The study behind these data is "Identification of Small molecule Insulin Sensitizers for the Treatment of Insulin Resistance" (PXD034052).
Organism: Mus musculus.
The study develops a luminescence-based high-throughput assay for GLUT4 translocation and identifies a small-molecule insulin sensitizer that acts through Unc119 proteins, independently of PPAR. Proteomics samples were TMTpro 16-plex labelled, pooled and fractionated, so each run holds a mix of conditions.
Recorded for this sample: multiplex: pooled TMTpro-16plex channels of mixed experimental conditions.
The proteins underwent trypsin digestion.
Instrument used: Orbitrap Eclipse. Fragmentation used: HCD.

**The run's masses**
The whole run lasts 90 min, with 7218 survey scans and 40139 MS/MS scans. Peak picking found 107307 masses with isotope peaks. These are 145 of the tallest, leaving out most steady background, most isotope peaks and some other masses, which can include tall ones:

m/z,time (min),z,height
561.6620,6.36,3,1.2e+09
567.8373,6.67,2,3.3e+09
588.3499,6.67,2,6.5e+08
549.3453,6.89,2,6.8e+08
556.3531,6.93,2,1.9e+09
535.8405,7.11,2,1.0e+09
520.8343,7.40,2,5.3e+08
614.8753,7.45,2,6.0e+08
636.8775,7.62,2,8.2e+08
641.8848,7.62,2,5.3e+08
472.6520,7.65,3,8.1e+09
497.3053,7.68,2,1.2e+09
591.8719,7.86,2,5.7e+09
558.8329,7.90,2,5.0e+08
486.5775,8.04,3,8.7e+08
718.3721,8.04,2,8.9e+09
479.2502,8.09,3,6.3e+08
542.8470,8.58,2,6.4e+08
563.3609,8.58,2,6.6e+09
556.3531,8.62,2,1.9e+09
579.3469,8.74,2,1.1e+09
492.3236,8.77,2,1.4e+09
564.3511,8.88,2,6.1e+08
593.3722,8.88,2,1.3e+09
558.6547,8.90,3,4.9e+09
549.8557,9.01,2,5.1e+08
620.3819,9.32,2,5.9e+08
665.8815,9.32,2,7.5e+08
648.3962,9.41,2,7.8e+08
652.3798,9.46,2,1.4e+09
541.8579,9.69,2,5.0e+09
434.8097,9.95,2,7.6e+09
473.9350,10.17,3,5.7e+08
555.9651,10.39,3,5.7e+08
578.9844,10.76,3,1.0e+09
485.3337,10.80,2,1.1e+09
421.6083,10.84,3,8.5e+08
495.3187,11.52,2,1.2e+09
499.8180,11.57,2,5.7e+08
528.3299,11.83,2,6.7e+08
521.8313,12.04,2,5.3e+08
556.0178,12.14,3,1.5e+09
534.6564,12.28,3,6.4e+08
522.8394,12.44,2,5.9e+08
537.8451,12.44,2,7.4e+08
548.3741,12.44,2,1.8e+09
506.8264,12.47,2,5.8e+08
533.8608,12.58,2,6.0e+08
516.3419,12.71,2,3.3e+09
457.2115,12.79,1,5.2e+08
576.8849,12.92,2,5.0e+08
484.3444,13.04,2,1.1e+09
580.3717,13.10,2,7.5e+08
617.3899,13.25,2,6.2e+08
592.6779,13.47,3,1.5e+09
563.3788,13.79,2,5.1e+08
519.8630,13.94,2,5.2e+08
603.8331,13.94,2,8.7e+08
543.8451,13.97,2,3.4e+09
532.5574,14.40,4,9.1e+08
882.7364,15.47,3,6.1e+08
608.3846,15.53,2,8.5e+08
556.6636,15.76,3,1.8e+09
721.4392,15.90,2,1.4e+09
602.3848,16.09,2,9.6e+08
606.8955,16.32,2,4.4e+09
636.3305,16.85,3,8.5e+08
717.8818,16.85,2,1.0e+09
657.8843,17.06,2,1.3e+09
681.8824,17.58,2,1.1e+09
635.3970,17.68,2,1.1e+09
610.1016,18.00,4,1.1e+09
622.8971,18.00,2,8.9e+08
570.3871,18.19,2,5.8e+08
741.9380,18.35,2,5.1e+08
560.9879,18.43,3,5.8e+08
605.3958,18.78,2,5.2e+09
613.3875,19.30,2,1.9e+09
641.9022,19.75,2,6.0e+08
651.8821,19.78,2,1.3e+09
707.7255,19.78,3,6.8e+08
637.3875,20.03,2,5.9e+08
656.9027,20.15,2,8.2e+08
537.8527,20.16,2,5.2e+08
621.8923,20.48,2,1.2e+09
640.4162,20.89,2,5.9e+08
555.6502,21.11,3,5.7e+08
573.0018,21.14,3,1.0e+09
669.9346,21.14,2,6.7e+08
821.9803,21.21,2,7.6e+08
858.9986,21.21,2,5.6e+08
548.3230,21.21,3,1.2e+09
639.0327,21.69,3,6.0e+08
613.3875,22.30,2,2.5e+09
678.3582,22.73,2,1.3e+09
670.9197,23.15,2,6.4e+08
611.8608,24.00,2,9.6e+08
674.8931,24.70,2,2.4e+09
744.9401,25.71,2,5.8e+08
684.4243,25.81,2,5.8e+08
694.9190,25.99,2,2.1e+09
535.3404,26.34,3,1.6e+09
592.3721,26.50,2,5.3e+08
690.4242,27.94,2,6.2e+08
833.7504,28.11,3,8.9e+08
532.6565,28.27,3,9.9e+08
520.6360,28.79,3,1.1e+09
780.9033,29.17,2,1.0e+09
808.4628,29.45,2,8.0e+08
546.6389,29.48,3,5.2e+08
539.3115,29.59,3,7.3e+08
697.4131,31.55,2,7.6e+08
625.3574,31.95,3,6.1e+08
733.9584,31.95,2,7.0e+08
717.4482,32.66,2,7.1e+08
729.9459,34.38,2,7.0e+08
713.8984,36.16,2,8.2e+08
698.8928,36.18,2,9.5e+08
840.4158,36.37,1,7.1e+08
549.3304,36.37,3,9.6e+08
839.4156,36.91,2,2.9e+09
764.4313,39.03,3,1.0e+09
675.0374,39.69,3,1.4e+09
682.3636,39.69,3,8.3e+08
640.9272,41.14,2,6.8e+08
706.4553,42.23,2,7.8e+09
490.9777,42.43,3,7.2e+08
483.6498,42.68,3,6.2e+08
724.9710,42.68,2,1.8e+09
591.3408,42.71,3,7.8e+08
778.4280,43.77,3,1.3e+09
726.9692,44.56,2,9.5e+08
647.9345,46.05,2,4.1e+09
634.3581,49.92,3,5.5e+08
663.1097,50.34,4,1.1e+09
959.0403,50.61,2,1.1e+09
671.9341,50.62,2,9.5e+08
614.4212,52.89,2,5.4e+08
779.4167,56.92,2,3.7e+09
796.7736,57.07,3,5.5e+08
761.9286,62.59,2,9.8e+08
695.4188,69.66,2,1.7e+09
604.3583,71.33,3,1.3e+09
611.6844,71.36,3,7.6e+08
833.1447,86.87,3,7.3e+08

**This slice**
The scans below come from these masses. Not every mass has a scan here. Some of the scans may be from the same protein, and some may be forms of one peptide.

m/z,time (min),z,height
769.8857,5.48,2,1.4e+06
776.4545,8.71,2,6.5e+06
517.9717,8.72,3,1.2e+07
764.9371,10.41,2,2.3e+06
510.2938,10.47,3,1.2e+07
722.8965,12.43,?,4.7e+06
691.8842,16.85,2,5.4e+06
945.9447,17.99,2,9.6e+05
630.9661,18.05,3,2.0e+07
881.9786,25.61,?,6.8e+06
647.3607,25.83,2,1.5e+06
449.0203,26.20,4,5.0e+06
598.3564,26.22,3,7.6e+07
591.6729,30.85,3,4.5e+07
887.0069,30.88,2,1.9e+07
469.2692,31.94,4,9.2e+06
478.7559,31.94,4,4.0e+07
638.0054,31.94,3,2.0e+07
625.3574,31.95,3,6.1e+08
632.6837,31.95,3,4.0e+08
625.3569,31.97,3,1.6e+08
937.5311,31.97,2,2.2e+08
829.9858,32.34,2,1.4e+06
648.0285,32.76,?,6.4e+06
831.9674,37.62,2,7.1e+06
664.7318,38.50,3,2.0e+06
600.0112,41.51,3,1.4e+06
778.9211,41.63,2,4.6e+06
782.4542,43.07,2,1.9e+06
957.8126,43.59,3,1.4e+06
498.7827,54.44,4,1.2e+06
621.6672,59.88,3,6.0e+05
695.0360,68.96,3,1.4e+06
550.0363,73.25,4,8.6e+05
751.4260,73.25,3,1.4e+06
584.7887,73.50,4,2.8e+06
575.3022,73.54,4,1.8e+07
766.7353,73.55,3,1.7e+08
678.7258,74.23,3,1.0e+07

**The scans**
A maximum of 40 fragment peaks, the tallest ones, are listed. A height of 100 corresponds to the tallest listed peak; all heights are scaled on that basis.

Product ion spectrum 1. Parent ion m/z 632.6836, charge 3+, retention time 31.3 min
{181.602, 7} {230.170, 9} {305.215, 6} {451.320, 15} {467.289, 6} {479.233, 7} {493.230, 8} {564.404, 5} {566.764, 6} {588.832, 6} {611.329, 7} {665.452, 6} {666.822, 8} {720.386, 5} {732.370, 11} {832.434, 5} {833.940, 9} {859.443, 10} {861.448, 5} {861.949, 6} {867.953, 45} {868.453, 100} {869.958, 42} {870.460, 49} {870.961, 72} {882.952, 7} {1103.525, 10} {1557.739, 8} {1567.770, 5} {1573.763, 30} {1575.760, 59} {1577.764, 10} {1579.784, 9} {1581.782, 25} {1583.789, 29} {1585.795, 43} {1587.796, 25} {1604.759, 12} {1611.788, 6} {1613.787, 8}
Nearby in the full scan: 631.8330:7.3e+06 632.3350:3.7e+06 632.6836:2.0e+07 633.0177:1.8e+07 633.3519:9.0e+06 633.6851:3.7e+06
Best match: (+304.21)-TNAENEFVTIK(+304.21) plus a sodium ion in place of a proton (+21.982 Da), site not determined (40%); or none of these (60%)
Identified fragments:
ion	m/z
intact tag	305.22
y1	451.32
y2	564.40
y7^2	588.83
y3	665.45
b4	720.39

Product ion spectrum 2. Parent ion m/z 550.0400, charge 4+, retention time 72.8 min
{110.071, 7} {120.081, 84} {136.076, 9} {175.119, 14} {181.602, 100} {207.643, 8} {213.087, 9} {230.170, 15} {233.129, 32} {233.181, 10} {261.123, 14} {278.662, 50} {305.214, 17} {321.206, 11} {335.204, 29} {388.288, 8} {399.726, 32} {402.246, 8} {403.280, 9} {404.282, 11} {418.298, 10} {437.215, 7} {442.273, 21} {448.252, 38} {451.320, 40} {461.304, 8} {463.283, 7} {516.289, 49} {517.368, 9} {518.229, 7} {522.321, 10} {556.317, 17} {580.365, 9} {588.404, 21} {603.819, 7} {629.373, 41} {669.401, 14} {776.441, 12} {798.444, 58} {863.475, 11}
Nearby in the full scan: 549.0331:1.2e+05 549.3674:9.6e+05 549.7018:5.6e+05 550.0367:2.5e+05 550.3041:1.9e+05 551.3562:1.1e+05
Best match: (+304.21)-HNLEPYFESFINNLR (99%)
Identified fragments:
ion	m/z
Imm-H	110.07
Imm-F	120.08
Imm-Y	136.08
y1	175.12
internal PY-CO	233.13
internal PY	261.12
b2^2	278.66
intact tag	305.21
b3^2	335.20
b4^2	399.73
y3	402.25
b1	442.27
b5^2	448.25
y4	516.29
b2	556.32
y5	629.37
b3	669.40
y6	776.44
b4	798.44
y7	863.48

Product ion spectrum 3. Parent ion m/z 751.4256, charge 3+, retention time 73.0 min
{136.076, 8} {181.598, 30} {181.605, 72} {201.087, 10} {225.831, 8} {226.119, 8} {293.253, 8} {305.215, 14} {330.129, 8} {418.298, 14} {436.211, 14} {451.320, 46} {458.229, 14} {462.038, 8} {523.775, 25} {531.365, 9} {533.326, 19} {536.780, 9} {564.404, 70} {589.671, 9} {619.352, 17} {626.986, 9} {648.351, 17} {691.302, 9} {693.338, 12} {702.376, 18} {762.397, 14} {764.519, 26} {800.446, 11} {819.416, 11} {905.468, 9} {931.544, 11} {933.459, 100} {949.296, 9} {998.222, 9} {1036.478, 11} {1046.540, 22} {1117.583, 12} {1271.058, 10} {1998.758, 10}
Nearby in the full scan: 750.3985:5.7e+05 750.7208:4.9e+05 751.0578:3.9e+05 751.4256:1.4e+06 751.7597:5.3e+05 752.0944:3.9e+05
Best match: (+304.21)-LDDNGNIAEELSILK(+304.21) (99%)
Identified fragments:
ion	m/z
internal AE	201.09
intact tag	305.22
internal AEE	330.13
b1	418.30
y1	451.32
b2	533.33
y2	564.40
b3	648.35
b4	762.40
y4	764.52
b5	819.42
a6	905.47
b6	933.46
b7	1046.54
b8	1117.58

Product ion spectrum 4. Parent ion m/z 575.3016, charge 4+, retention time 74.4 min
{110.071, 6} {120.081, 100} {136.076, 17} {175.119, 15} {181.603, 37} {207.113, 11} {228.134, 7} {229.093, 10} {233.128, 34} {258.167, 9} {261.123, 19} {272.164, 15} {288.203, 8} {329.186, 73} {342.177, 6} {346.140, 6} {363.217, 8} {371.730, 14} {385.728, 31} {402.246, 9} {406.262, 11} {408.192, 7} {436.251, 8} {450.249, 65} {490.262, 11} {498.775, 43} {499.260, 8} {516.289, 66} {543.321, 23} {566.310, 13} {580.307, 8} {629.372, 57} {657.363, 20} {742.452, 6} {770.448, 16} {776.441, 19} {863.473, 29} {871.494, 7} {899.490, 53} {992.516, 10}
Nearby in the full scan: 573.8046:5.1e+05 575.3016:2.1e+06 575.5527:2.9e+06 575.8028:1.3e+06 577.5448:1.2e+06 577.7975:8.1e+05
Compared with scan 2, this peptide measures about 101.05 Da heavier. Shared peaks include scan 2's y1, y3, y4, y5, y6 and y7. Moved by the same mass, divided by the ion's charge: that scan's b1 to 543.32 (b2 here), b2 to 657.36 (b3 here), b2^2 to 329.19 (b3^2 here), b3 to 770.45 (b4 here), b3^2 to 385.73 (b4^2 here).
Best match: (+304.21)-THNLEPYFESFINNLR (99%)
Identified fragments:
ion	m/z
Imm-H	110.07
Imm-F	120.08
Imm-Y	136.08
y1	175.12
internal NL	228.13
internal NN	229.09
internal PY-CO	233.13
internal PY	261.12
b2^2	272.16
y2	288.20
b3^2	329.19
internal INN	342.18
b4^2	385.73
y3	402.25
b1	406.26
internal PYF	408.19
b5^2	450.25
b6-NH3^2	490.26
b6^2	498.78
y4-NH3	499.26
y4	516.29
b2	543.32
b7^2	580.31
y5	629.37
b3	657.36
a4	742.45
b4	770.45
y6	776.44
y7	863.47
a5	871.49
b5	899.49
y8	992.52

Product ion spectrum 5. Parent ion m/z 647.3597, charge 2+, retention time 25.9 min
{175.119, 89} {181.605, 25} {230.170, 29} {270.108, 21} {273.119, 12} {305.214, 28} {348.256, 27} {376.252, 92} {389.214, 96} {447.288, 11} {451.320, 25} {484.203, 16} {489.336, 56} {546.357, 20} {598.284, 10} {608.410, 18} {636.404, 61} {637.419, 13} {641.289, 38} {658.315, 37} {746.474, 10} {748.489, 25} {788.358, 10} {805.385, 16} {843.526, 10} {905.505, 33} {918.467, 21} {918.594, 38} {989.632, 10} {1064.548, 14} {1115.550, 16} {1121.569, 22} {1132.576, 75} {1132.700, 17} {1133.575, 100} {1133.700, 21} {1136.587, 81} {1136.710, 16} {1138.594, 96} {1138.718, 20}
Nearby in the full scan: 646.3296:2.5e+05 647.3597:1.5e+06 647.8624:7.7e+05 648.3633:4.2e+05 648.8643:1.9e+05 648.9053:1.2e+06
Best match: (+304.21)-ALFPGDVDR (99%)
Identified fragments:
ion	m/z
y1	175.12
internal PGD	270.11
y2-NH3	273.12
intact tag	305.21
a1	348.26
b1	376.25
y3	389.21
internal PGDVD	484.20
b2	489.34
a3	608.41
b3	636.40
y6-NH3	641.29
y6	658.32
y7-NH3	788.36
y7	805.39
b6	905.51
y8	918.47

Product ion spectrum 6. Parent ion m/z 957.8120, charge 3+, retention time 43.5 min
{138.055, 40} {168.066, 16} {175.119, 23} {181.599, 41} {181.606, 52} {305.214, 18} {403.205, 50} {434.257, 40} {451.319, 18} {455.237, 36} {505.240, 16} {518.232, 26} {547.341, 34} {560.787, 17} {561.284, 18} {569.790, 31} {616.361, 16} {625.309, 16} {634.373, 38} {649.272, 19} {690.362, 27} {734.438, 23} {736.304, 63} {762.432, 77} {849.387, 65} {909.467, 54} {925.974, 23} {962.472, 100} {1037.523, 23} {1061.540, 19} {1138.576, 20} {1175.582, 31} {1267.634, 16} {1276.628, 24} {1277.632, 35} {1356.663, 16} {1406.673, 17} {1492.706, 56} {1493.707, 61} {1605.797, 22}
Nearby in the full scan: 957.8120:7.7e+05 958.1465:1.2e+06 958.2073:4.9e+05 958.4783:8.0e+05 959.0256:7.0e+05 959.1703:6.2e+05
Best match: (+304.21)-ELSQM(+15.99)QTQISETNVILSMDNNR (99%)
Identified fragments:
ion	m/z
y1	175.12
intact tag	305.21
y3	403.21
b1	434.26
y4	518.23
b2	547.34
b3-H2O	616.36
b3	634.37
y5	649.27
a4	734.44
y6	736.30
b4	762.43
y7	849.39
b5	909.47
y8	962.47
b6	1037.52
y9	1061.54
b7	1138.58
y10	1175.58
y11	1276.63
y11+i	1277.63
y13	1492.71
y13+i	1493.71
y14	1605.80

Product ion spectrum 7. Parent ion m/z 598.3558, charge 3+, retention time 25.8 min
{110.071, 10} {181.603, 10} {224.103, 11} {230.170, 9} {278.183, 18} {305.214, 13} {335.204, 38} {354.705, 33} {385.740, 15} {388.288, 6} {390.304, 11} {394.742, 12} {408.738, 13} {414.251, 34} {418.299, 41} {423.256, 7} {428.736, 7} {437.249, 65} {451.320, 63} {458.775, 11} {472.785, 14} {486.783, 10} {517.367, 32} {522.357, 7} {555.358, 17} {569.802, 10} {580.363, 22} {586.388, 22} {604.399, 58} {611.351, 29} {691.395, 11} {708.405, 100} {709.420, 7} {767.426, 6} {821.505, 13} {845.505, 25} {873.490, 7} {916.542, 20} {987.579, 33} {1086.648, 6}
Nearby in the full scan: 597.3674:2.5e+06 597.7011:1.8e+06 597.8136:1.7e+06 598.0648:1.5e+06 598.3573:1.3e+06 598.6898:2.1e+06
Best match: (+304.21)-IHNFGVIQEK(+304.21) (99%)
Identified fragments:
ion	m/z
Imm-H	110.07
b2^2	278.18
intact tag	305.21
b3^2	335.20
a1	390.30
b4^2	408.74
b1	418.30
b5-NH3^2	428.74
b5^2	437.25
y1	451.32
b6^2	486.78
b2	555.36
y2	580.36
y3-NH3	691.40
y4	821.51
b5	873.49

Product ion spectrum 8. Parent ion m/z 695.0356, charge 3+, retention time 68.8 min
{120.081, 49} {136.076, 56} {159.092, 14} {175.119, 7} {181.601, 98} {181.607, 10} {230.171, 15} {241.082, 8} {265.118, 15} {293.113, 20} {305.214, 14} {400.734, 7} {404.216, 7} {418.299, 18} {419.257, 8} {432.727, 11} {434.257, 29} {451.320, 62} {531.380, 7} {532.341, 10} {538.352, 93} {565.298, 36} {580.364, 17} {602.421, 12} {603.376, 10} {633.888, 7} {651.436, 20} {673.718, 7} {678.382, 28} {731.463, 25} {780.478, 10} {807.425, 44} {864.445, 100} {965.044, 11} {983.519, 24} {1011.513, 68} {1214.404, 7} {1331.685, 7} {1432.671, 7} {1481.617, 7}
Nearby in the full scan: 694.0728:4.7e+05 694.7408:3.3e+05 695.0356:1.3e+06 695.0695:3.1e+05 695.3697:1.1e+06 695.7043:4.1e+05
Best match: (+304.21)-EMLEGFYEEISK(+304.21) (99%)
Identified fragments:
ion	m/z
Imm-F	120.08
Imm-Y	136.08
internal YE-CO	265.12
internal YE	293.11
intact tag	305.21
b1	434.26
y1	451.32
y2	538.35
b2	565.30
y3	651.44
b3	678.38
y4	780.48
b4	807.43
b5	864.45
a6	983.52
b6	1011.51
b9	1432.67

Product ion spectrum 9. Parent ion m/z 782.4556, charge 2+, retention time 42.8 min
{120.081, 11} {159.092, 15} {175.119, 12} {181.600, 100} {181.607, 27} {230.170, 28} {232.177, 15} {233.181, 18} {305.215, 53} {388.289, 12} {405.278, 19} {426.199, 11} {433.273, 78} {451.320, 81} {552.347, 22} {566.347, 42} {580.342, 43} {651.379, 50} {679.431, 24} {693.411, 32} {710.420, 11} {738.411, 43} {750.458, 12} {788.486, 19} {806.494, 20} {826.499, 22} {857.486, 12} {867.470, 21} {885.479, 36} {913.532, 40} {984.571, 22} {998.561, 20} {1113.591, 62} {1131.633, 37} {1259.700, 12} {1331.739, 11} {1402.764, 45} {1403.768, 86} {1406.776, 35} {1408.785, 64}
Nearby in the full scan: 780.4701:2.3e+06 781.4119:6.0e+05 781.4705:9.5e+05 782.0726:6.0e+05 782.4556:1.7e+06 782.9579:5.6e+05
Best match: (+304.21)-QFASFIDK(+304.21) (99%)
Identified fragments:
ion	m/z
Imm-F	120.08
intact tag	305.22
a1	405.28
b1	433.27
y1	451.32
a2	552.35
y2	566.35
b2	580.34
b3	651.38
y3	679.43
a4	710.42
b4	738.41
y4	826.50
a5	857.49
b5-H2O	867.47
b5	885.48
y5	913.53
y6	984.57
b6	998.56
b7	1113.59
y7	1131.63

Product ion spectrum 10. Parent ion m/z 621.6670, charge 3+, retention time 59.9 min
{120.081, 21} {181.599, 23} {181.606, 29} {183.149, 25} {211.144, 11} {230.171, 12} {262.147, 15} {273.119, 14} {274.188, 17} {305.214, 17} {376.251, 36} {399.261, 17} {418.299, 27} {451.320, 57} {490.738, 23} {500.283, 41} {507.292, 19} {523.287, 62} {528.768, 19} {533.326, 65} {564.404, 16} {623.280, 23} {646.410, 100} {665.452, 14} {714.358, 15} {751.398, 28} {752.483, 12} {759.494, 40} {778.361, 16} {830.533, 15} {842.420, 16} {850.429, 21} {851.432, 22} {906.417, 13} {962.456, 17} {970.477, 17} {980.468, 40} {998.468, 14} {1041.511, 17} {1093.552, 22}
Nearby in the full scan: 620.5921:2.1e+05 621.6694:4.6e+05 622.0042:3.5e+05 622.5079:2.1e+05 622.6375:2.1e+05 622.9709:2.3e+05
Best match: (+304.21)-AM(+15.99)VEN(+0.98)GGLVTGNPLGI (80%); or none of these (20%)
Identified fragments:
ion	m/z
internal TGN	273.12
intact tag	305.21
b1	376.25
y4	399.26
b2	523.29
b4	751.40
b6-NH3	906.42
b7-H2O	962.46
b7	980.47
b8	1093.55

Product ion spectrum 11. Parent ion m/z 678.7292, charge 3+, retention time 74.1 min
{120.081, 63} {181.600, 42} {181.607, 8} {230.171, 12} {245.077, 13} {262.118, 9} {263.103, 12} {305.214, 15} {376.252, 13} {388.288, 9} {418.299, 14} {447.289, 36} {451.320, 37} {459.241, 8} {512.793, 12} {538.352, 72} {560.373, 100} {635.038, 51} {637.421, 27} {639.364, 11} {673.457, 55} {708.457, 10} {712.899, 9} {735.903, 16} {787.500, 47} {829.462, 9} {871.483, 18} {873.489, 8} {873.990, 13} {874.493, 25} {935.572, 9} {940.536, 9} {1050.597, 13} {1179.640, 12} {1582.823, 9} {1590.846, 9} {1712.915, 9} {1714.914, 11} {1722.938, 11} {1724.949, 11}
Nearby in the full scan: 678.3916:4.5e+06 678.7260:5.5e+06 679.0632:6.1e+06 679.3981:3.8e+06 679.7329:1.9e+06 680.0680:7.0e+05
Best match: (+304.21)-AALLNFDEFAVSK(+304.21) as its M+1 isotope (90%)
Identified fragments:
ion	m/z
Imm-F	120.08
internal DE	245.08
internal NF	262.12
internal FD	263.10
intact tag	305.21
b1	376.25
b2	447.29
y1	451.32
y2	538.35
b3	560.37
y3	637.42
b4	673.46
y4	708.46
b5	787.50
y12^2	829.46

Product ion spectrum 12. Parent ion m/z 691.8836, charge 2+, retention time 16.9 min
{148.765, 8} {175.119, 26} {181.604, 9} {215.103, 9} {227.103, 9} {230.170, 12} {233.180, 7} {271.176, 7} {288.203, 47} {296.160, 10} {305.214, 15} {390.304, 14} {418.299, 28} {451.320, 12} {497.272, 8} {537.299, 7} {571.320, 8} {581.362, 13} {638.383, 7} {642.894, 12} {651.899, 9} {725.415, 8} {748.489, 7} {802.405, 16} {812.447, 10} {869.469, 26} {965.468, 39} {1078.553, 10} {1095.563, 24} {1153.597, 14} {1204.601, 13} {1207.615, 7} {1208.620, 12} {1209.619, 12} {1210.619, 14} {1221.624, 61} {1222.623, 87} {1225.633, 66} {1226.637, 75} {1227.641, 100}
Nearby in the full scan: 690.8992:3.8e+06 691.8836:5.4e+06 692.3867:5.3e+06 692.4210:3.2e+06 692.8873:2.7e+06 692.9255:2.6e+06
Best match: (+304.21)-LYGSSGPELR (99%)
Identified fragments:
ion	m/z
y1	175.12
y2-NH3	271.18
y2	288.20
intact tag	305.21
a1	390.30
b1	418.30
y4-NH3	497.27
y5	571.32
b2	581.36
b3	638.38
b4	725.42
y8	802.41
b5	812.45
b6	869.47
y9	965.47
b8	1095.56

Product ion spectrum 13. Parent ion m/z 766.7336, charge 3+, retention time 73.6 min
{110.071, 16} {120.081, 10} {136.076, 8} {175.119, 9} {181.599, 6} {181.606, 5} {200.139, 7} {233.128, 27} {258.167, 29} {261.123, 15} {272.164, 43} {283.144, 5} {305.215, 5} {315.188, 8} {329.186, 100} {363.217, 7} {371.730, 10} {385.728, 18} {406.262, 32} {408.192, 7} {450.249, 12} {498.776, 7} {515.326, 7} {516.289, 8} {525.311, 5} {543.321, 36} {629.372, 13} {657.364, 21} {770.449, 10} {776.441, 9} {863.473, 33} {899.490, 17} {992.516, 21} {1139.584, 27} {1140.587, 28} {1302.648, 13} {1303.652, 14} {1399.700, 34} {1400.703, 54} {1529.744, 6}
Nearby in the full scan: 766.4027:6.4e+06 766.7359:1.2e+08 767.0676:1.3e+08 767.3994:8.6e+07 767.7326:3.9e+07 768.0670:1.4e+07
The same neutral mass as scan 4, at another charge. The peaks in common include that scan's b5^2, b6^2, y1, y4, y5, y6, y7 and y8.
Best match: (+304.21)-THNLEPYFESFINNLR (99%)
Identified fragments:
ion	m/z
Imm-H	110.07
Imm-F	120.08
Imm-Y	136.08
y1	175.12
internal PY-CO	233.13
internal PY	261.12
b2^2	272.16
intact tag	305.22
y5^2	315.19
b3^2	329.19
b4^2	385.73
b1	406.26
internal PYF	408.19
b5^2	450.25
b6^2	498.78
a2	515.33
y4	516.29
b2-H2O	525.31
b2	543.32
y5	629.37
b3	657.36
b4	770.45
y6	776.44
y7	863.47
b5	899.49
y8	992.52
y9	1139.58
y9+i	1140.59
y10	1302.65
y10+i	1303.65
y11	1399.70
y11+i	1400.70

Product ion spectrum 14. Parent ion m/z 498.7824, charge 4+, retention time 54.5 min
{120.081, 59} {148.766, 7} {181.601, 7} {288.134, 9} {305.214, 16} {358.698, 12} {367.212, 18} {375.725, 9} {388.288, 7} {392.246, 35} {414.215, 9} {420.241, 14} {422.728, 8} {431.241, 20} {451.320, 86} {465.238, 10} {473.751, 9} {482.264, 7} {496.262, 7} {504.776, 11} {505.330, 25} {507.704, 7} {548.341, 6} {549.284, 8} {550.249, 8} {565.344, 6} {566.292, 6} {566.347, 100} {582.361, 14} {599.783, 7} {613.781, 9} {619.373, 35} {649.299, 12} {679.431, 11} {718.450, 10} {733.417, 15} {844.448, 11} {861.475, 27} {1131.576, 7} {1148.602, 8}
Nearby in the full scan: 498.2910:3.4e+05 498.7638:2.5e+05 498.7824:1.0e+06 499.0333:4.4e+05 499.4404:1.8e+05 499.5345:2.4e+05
Compared with scan 9, this peptide measures about 428.20 Da heavier. Recurring here: scan 9's y1, y2 and y3. Moved by the same mass: that scan's b1 to 861.48 (b5 here).
Best match: (+304.21)-SLNNQFASFIDK(+304.21) (99%)
Identified fragments:
ion	m/z
Imm-F	120.08
intact tag	305.21
b1	392.25
y1	451.32
b2	505.33
y2-H2O	548.34
y2	566.35
b3	619.37
y3	679.43
b4	733.42
b5-NH3	844.45
b5	861.48
b8-H2O	1148.60

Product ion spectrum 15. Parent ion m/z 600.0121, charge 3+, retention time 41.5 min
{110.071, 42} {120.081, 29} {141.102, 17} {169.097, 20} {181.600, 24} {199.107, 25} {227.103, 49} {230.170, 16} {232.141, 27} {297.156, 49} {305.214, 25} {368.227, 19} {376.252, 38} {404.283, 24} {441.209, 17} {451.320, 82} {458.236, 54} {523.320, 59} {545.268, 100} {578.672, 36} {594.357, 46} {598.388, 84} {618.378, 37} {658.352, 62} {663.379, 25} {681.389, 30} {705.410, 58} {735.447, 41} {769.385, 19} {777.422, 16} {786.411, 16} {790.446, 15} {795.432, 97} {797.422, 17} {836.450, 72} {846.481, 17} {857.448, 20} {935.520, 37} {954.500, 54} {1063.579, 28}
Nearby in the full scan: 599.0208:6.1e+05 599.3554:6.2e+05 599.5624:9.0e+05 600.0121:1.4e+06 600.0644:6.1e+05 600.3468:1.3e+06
Best match: (+304.21)-VVDSMVQHFK(+304.21) (99%)
Identified fragments:
ion	m/z
Imm-H	110.07
Imm-F	120.08
intact tag	305.21
y3^2	368.23
b1	404.28
y1	451.32
y2	598.39
b3	618.38
b4	705.41
y3	735.45
b5	836.45
y4-NH3	846.48
b6	935.52
b7	1063.58

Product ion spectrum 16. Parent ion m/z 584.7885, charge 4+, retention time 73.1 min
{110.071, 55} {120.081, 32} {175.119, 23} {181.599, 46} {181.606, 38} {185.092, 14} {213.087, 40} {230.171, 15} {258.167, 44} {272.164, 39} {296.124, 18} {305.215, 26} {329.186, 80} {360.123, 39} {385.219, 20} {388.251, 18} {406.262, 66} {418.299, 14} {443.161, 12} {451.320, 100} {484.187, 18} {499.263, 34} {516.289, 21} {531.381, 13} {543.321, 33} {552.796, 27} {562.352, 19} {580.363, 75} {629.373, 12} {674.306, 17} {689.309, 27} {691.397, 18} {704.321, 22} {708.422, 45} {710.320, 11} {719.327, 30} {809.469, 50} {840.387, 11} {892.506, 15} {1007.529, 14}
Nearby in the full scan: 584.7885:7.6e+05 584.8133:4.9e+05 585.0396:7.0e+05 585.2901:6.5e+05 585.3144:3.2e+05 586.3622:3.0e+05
Best match: (+304.21)-THNLEPYFESFINNLR + a calcium ion in place of two protons (+37.947 Da) (site open) (40%); or none of these (60%)
Identified fragments:
ion	m/z
Imm-H	110.07
Imm-F	120.08
y1	175.12
b2^2	272.16
intact tag	305.22
b3^2	329.19
y3-NH3	385.22
b1	406.26
y4-NH3	499.26
y4	516.29
b2	543.32
y5	629.37
y11-H2O^2	710.32
y11^2	719.33
y13^2	840.39

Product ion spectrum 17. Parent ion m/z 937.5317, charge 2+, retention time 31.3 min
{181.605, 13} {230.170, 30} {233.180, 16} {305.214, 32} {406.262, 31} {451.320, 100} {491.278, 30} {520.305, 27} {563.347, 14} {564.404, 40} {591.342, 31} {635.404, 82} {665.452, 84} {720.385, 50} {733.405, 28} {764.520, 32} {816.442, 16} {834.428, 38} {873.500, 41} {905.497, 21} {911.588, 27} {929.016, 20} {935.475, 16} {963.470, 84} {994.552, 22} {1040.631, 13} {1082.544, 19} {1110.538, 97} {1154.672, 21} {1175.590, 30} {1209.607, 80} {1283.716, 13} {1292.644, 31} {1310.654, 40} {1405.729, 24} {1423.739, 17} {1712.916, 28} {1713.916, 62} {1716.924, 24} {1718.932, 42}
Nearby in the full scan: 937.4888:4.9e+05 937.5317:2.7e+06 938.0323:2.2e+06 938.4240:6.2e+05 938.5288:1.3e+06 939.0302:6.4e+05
Best match: (+304.21)-TNAENEFVTIK(+304.21) (99%)
Identified fragments:
ion	m/z
intact tag	305.21
b1	406.26
y1	451.32
b2	520.31
a3	563.35
y2	564.40
b3	591.34
y3	665.45
b4	720.39
y4	764.52
b5	834.43
y5	911.59
prec-NH3^2	929.02
a6	935.48
b6	963.47
y6	1040.63
a7	1082.54
b7	1110.54
y7	1154.67
b8	1209.61
y8	1283.72
b9-H2O	1292.64
b9	1310.65
b10-H2O	1405.73
b10	1423.74

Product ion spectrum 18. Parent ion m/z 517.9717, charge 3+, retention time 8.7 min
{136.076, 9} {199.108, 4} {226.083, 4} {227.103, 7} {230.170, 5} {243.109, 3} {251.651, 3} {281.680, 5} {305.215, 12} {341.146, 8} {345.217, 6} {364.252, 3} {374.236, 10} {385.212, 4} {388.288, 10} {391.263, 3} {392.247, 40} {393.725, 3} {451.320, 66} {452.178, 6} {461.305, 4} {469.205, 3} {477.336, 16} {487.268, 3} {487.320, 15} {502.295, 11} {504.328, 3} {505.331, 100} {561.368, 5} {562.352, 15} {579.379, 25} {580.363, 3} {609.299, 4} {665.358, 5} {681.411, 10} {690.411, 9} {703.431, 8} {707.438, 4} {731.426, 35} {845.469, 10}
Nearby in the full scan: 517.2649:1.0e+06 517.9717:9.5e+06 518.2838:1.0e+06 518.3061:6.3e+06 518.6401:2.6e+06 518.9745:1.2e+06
Best match: (+304.21)-SLPENQQK(+304.21) (99%)
Identified fragments:
ion	m/z
internal PE-CO	199.11
internal PE	227.10
internal NQ	243.11
y2-NH3^2	281.68
intact tag	305.22
internal PEN	341.15
a1	364.25
b1	392.25
y1	451.32
internal PENQ	469.21
a2	477.34
b2-H2O	487.32
b2	505.33
y2-H2O	561.37
y2-NH3	562.35
y2	579.38
y3-NH3	690.41
a4	703.43
y3	707.44
b4	731.43
b5	845.47

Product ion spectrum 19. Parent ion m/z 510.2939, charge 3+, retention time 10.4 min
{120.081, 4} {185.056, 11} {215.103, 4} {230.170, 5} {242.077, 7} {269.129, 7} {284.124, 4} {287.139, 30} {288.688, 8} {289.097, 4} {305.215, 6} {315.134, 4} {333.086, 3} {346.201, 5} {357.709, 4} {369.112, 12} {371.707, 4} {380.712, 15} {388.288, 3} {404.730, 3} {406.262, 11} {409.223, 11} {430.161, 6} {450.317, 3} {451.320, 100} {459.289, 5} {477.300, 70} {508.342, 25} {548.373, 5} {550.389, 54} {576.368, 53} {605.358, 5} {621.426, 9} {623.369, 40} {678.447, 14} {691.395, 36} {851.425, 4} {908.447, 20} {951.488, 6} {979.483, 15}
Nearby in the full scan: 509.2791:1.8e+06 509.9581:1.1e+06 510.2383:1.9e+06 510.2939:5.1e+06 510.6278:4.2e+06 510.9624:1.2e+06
Best match: (+304.21)-TAVDC(+57.02)GAVK(+304.21) (99%)
Identified fragments:
ion	m/z
internal VD	215.10
internal C(+57.02)GA	289.10
intact tag	305.22
internal DC(+57.02)G	333.09
b1	406.26
y1	451.32
b2-H2O	459.29
b2	477.30
a3	548.37
y2	550.39
b3	576.37
y3	621.43
y4	678.45
b4	691.40
b5	851.43
b6	908.45
a7	951.49
b7	979.48

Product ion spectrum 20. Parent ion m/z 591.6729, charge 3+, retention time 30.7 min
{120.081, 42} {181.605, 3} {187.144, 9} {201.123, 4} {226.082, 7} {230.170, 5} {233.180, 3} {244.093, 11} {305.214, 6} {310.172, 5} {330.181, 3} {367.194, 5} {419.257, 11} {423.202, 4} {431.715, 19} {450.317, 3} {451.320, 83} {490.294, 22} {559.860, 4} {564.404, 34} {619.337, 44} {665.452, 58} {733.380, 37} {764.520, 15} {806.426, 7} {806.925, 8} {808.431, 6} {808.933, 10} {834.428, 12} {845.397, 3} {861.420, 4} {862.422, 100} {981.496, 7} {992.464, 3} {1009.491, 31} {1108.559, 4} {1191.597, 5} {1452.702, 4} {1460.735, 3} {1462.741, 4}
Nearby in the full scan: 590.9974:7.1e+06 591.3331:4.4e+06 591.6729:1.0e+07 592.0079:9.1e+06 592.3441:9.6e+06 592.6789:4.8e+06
Against scan 17, this peptide measures about 101.05 Da lighter. Recurring here: scan 17's y1, y2, y3 and y4. Shifted by that mass: that scan's b2 to 419.26 (b1 here), b3 to 490.29 (b2 here), b4 to 619.34 (b3 here), b5 to 733.38 (b4 here), b6 to 862.42 (b5 here).
Best match: (+304.21)-NAENEFVTIK(+304.21) (99%)
Identified fragments:
ion	m/z
Imm-F	120.08
internal VT	201.12
internal EN-H2O	226.08
internal EN	244.09
intact tag	305.21
b1	419.26
y1	451.32
b2	490.29
y2	564.40
b3	619.34
y3	665.45
b4	733.38
y4	764.52
a5	834.43
b5-NH3	845.40
b5	862.42
a6	981.50
b6-NH3	992.46
b6	1009.49
b7	1108.56
b8-H2O	1191.60

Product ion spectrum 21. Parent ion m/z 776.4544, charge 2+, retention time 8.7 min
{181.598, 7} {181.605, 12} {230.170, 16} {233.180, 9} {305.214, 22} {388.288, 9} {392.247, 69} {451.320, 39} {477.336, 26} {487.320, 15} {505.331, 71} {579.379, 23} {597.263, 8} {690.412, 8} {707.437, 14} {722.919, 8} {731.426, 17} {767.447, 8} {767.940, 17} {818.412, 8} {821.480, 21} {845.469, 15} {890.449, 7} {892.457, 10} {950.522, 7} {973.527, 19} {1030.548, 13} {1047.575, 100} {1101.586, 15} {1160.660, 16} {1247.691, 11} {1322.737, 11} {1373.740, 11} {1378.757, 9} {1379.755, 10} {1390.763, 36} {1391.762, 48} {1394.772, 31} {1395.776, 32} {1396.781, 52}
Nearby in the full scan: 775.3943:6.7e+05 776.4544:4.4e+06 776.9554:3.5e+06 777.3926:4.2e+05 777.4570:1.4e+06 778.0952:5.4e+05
Same neutral mass as scan 18, at another charge and at about the same time. Recurring here: that scan's b1, b2, b4, b5, y1, y2 and y3.
Best match: (+304.21)-SLPENQQK(+304.21) (99%)
Identified fragments:
ion	m/z
intact tag	305.21
b1	392.25
y1	451.32
a2	477.34
b2-H2O	487.32
b2	505.33
y2	579.38
internal PENQQ	597.26
y3-NH3	690.41
y3	707.44
b4	731.43
prec-H2O^2	767.45
prec-NH3^2	767.94
y4	821.48
b5	845.47
y5	950.52
b6	973.53
y6-NH3	1030.55
y6	1047.58
b7	1101.59
y7	1160.66

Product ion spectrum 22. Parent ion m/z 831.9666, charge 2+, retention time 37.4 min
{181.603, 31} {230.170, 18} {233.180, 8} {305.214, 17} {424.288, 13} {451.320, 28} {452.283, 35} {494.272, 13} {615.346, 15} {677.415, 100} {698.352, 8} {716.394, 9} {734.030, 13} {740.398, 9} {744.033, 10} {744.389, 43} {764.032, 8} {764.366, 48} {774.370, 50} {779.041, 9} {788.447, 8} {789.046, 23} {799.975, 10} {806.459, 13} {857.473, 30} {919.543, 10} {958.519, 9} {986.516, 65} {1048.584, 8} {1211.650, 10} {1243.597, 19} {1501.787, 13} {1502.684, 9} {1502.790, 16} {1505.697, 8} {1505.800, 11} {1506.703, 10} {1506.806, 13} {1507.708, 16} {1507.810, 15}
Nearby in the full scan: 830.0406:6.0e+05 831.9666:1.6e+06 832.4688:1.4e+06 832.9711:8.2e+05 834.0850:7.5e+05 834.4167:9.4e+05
Best match: (+304.21)-FYELEPEK(+304.21) (99%)
Identified fragments:
ion	m/z
intact tag	305.21
a1	424.29
y1	451.32
b1	452.28
b2	615.35
y3	677.42
a3	716.39
b3	744.39
y4-H2O	788.45
y4	806.46
b4	857.47
y5	919.54
a5	958.52
b5	986.52
y6	1048.58
y7	1211.65

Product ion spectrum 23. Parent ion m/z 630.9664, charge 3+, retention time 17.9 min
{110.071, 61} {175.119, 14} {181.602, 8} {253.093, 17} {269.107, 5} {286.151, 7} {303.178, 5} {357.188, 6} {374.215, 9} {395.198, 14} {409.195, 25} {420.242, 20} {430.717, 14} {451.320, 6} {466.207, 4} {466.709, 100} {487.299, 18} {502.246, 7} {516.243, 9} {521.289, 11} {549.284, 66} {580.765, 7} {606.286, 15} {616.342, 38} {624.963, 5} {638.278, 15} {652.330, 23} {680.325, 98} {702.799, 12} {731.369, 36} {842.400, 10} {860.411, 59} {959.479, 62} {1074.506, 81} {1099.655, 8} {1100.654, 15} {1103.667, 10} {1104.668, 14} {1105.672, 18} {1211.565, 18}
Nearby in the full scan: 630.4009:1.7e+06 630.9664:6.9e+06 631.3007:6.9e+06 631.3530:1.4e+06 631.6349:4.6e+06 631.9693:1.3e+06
Best match: (+304.21)-DEMHDVEDELAQR (99%)
Identified fragments:
ion	m/z
Imm-H	110.07
y1	175.12
internal HD	253.09
internal MH	269.11
y2-NH3	286.15
y2	303.18
y3-NH3	357.19
y3	374.22
b4^2	409.20
b1	420.24
b5^2	466.71
y4	487.30
b6^2	516.24
a2	521.29
b2	549.28
b7^2	580.77
y10^2	606.29
y5	616.34
prec-H2O^3	624.96
b8^2	638.28
a3	652.33
b3	680.33
b9^2	702.80
y6	731.37
y7-H2O	842.40
y7	860.41
y8	959.48
y9	1074.51
y10	1211.57

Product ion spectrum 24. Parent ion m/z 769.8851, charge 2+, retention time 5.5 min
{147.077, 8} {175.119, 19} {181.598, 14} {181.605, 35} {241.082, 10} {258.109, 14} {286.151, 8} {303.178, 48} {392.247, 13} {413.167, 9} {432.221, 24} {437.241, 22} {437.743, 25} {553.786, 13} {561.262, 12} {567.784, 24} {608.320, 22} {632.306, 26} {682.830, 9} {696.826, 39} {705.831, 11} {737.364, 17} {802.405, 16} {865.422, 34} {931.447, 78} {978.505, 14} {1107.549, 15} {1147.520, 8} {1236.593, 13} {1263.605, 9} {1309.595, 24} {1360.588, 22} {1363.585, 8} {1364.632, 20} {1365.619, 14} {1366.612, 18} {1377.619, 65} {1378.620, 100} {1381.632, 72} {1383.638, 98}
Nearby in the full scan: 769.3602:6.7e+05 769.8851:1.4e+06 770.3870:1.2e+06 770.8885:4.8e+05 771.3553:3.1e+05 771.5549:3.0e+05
Best match: (+304.21)-STDEQLEEQR (99%)
Identified fragments:
ion	m/z
y1	175.12
y2-NH3	286.15
y2	303.18
b1	392.25
y3	432.22
y4	561.26
b3	608.32
b4	737.36
y6	802.41
b5	865.42
y7	931.45
b6	978.51
b7	1107.55
y9	1147.52
b8	1236.59

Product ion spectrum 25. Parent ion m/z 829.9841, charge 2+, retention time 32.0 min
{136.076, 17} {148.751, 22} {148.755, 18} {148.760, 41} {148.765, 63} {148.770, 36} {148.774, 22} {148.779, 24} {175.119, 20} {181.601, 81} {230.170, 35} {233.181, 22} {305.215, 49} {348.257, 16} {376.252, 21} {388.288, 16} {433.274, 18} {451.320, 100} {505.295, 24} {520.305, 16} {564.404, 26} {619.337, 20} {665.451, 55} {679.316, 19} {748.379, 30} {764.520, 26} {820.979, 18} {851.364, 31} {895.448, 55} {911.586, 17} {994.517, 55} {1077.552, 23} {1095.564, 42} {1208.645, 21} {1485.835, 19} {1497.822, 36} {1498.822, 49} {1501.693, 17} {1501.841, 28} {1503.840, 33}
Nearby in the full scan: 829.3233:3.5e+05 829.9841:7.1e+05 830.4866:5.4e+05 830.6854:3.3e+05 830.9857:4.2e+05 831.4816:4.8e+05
Best match: (+304.21)-AENEFVTLK(+304.21) (50%); or (+304.21)-AENEFVTIK(+304.21) (50%)
Identified fragments (best match):
ion	m/z
intact tag	305.22
a1	348.26
b1	376.25
y1	451.32
b2	505.30
y2	564.40
b3	619.34
y3	665.45
b4	748.38
y4	764.52
prec-H2O^2	820.98
b5	895.45
y5	911.59
b6	994.52
b7-H2O	1077.55
b7	1095.56
b8	1208.65

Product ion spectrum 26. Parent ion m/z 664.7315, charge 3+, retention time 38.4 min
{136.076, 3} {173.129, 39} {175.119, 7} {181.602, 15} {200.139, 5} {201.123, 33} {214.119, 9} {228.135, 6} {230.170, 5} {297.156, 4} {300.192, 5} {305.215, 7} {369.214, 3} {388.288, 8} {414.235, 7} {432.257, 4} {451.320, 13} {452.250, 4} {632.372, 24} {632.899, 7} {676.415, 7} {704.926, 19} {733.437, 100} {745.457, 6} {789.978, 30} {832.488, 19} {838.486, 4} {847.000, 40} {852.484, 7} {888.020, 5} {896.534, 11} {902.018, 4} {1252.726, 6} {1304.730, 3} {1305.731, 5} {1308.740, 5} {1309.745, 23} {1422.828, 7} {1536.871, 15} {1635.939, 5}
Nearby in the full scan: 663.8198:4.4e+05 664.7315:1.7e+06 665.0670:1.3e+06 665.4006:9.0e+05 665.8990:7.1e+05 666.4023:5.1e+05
Best match: SLVNLGGSK(+304.21)SISISVAR (99%)
Identified fragments:
ion	m/z
a2	173.13
y1	175.12
internal NL-CO	200.14
b2	201.12
internal VN	214.12
internal NL	228.14
b3	300.19
intact tag	305.22
b4	414.24
y4	432.26
y6	632.37
y9^2	632.90
y10^2	676.42
y11^2	704.93
y12^2	733.44
y7	745.46
y13^2	789.98
y8	832.49
y14-NH3^2	838.49
y14^2	847.00
y15-NH3^2	888.02
y15^2	896.53

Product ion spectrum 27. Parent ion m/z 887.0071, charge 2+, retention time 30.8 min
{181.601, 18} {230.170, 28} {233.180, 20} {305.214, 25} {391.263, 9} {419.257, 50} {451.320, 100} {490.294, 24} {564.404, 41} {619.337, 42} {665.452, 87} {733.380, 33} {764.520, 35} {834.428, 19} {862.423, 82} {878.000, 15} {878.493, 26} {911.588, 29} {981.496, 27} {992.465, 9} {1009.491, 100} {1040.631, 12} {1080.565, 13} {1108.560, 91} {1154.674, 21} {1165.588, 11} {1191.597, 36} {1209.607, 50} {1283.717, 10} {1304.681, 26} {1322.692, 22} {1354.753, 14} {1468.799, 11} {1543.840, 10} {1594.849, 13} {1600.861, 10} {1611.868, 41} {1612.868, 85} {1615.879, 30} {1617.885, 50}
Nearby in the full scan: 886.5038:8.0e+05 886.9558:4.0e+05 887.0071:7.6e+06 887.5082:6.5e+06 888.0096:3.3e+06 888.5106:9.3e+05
The same neutral mass as scan 20, at another charge and at about the same time. Recurring here: scan 20's b4, b5, b6, b7, y1, y2, y3 and y4.
Best match: (+304.21)-NAENEFVTIK(+304.21) (99%)
Identified fragments:
ion	m/z
intact tag	305.21
a1	391.26
b1	419.26
y1	451.32
b2	490.29
y2	564.40
b3	619.34
y3	665.45
b4	733.38
y4	764.52
a5	834.43
b5	862.42
prec-H2O^2	878.00
prec-NH3^2	878.49
y5	911.59
a6	981.50
b6-NH3	992.47
b6	1009.49
y6	1040.63
a7	1080.57
b7	1108.56
y7	1154.67
b8-H2O	1191.60
b8	1209.61
y8	1283.72
b9-H2O	1304.68
b9	1322.69
y9	1354.75

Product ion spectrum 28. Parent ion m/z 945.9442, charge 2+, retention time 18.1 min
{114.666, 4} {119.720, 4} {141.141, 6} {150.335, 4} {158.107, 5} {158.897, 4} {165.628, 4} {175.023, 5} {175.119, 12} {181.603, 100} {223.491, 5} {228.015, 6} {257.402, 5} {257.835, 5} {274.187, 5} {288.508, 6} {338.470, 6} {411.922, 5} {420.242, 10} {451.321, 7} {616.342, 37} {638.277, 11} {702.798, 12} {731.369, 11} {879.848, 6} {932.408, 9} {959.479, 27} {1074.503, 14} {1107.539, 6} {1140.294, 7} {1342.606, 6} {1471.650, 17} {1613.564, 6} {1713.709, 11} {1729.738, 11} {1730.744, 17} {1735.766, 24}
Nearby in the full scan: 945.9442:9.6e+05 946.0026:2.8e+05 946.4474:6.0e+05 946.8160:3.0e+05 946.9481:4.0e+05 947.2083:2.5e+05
Same neutral mass as scan 23, at another charge and at about the same time. Recurring here: that scan's b1, b8^2, b9^2, y1, y5, y6, y8 and y9.
Best match: (+304.21)-DEMHDVEDELAQR (99%)
Identified fragments:
ion	m/z
y1	175.12
b1	420.24
y5	616.34
b8^2	638.28
b9^2	702.80
y6	731.37
b5	932.41
y8	959.48
y9	1074.50
y11	1342.61
y12	1471.65

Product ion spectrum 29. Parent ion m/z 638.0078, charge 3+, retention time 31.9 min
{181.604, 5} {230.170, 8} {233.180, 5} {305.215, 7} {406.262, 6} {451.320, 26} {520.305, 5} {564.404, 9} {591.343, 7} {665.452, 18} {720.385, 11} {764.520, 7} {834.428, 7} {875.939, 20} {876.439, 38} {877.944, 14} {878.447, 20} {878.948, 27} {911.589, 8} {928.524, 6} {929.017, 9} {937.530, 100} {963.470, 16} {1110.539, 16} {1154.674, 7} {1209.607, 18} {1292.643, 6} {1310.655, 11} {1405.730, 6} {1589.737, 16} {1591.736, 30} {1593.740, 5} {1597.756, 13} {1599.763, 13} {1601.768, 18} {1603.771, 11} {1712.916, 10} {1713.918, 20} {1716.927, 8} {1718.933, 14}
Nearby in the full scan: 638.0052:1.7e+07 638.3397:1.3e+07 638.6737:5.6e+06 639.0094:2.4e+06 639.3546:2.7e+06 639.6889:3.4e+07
Against scan 17, this peptide measures about 37.95 Da heavier. Shared peaks include that scan's b3, b4, b5, y1, y2, y3, y4 and y5.
Best match: (+304.21)-TNAENEFVTIK(+304.21) plus a potassium ion in place of a proton (+37.956 Da), site not determined (90%)
Identified fragments:
ion	m/z
intact tag	305.22
b1	406.26
y1	451.32
b2	520.31
y2	564.40
b3	591.34
y3	665.45
b4	720.39
y4	764.52
b5	834.43
y5	911.59

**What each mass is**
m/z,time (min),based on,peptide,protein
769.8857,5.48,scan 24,(+304.21)-STDEQLEEQR,Kctd17
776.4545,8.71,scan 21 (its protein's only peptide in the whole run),(+304.21)-SLPENQQK(+304.21),Carnmt1 (rests on one peptide)
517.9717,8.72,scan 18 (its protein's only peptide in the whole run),(+304.21)-SLPENQQK(+304.21),Carnmt1 (rests on one peptide)
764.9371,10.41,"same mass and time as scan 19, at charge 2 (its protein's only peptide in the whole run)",(+304.21)-TAVDC(+57.02)GAVK(+304.21),Psap (rests on one peptide)
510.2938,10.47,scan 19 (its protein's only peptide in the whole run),(+304.21)-TAVDC(+57.02)GAVK(+304.21),Psap (rests on one peptide)
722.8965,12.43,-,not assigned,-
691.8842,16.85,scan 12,(+304.21)-LYGSSGPELR,Fhod1
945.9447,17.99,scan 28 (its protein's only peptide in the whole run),(+304.21)-DEMHDVEDELAQR,Add3 (rests on one peptide)
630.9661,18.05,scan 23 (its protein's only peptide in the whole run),(+304.21)-DEMHDVEDELAQR,Add3 (rests on one peptide)
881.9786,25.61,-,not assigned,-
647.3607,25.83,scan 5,(+304.21)-ALFPGDVDR,Pygb
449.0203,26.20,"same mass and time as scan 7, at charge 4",(+304.21)-IHNFGVIQEK(+304.21),Acadvl
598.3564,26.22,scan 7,(+304.21)-IHNFGVIQEK(+304.21),Acadvl
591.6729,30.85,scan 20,(+304.21)-NAENEFVTIK(+304.21),"KRT1 of Homo sapiens (or a close relative), a contaminant"
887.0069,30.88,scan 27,(+304.21)-NAENEFVTIK(+304.21),"KRT1 of Homo sapiens (or a close relative), a contaminant"
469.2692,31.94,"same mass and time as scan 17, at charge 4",(+304.21)-TNAENEFVTIK(+304.21),"KRT1 of Homo sapiens (or a close relative), a contaminant"
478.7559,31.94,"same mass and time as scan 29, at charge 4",(+304.21)-TNAENEFVTIK(+304.21) + a potassium ion in place of a proton (+37.956 Da) (site open),"KRT1 of Homo sapiens (or a close relative), a contaminant"
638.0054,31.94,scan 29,"(+304.21)-TNAENEFVTIK(+304.21) and a potassium ion in place of a proton (+37.956 Da), position not fixed by the fragments","KRT1 of Homo sapiens (or a close relative), a contaminant"
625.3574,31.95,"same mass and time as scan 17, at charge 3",(+304.21)-TNAENEFVTIK(+304.21),"KRT1 of Homo sapiens (or a close relative), a contaminant"
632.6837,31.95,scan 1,(+304.21)-TNAENEFVTIK(+304.21) with a sodium ion in place of a proton (+21.982 Da); the site is not settled (only a guess),"KRT1 of Homo sapiens (or a close relative), a contaminant, if the peptide is right"
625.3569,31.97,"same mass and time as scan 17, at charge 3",(+304.21)-TNAENEFVTIK(+304.21),"KRT1 of Homo sapiens (or a close relative), a contaminant"
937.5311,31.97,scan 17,(+304.21)-TNAENEFVTIK(+304.21),"KRT1 of Homo sapiens (or a close relative), a contaminant"
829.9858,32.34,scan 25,(+304.21)-AENEFVTLK(+304.21) (I or L uncertain),"KRT1 of Homo sapiens (or a close relative), a contaminant"
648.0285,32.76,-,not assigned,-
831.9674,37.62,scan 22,(+304.21)-FYELEPEK(+304.21),Pygb
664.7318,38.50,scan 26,SLVNLGGSK(+304.21)SISISVAR,"KRT1 of Homo sapiens (or a close relative), a contaminant"
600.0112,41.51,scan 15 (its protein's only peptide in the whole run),(+304.21)-VVDSMVQHFK(+304.21),Ago3 (rests on one peptide)
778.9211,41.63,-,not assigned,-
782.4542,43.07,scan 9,(+304.21)-QFASFIDK(+304.21),"KRT1 of Homo sapiens (or a close relative), a contaminant"
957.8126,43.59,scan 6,(+304.21)-ELSQM(+15.99)QTQISETNVILSMDNNR,"KRT1 of Homo sapiens (or a close relative), a contaminant"
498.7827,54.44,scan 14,(+304.21)-SLNNQFASFIDK(+304.21),"KRT1 of Homo sapiens (or a close relative), a contaminant"
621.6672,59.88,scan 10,(+304.21)-AM(+15.99)VEN(+0.98)GGLVTGNPLGI (uncertain),"Acadvl, if the peptide is right"
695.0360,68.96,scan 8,(+304.21)-EMLEGFYEEISK(+304.21),Fhod1
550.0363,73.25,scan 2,(+304.21)-HNLEPYFESFINNLR,"KRT1 of Homo sapiens (or a close relative), a contaminant"
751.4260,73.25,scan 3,(+304.21)-LDDNGNIAEELSILK(+304.21),Selenof
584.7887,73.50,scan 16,"(+304.21)-THNLEPYFESFINNLR and a calcium ion in place of two protons (+37.947 Da), position not fixed by the fragments (only a guess)","KRT1 of Homo sapiens (or a close relative), a contaminant, if the peptide is right"
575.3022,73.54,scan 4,(+304.21)-THNLEPYFESFINNLR,"KRT1 of Homo sapiens (or a close relative), a contaminant"
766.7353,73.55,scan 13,(+304.21)-THNLEPYFESFINNLR,"KRT1 of Homo sapiens (or a close relative), a contaminant"
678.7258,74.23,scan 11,(+304.21)-AALLNFDEFAVSK(+304.21) as its M+1 isotope,Fhod1

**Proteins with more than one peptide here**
- Scans 2, 4, 6, 9, 13, 14, 17, 20, 25, 26, 27 and 29: 9 peptides of Keratin, type II cytoskeletal 1 (KRT1, P04264, Homo sapiens), a common contaminant. These scans cover residues 66-82, 186-197, 224-239, 278-288 and 322-343 of its 644 residues. 1 of the peptides could also come from a close relative. Scans 1 and 16 may belong here too.
- Scans 5 and 22: 2 peptides of Glycogen phosphorylase, brain form (Pygb, Q8CI94). These scans cover residues 417-425 and 472-479 of its 843 residues.
- Scans 8, 11 and 12: 3 peptides of FH1/FH2 domain-containing protein 1 (Fhod1, Q6P9Q4). These scans cover residues 93-104, 127-136 and 750-762 of its 1197 residues.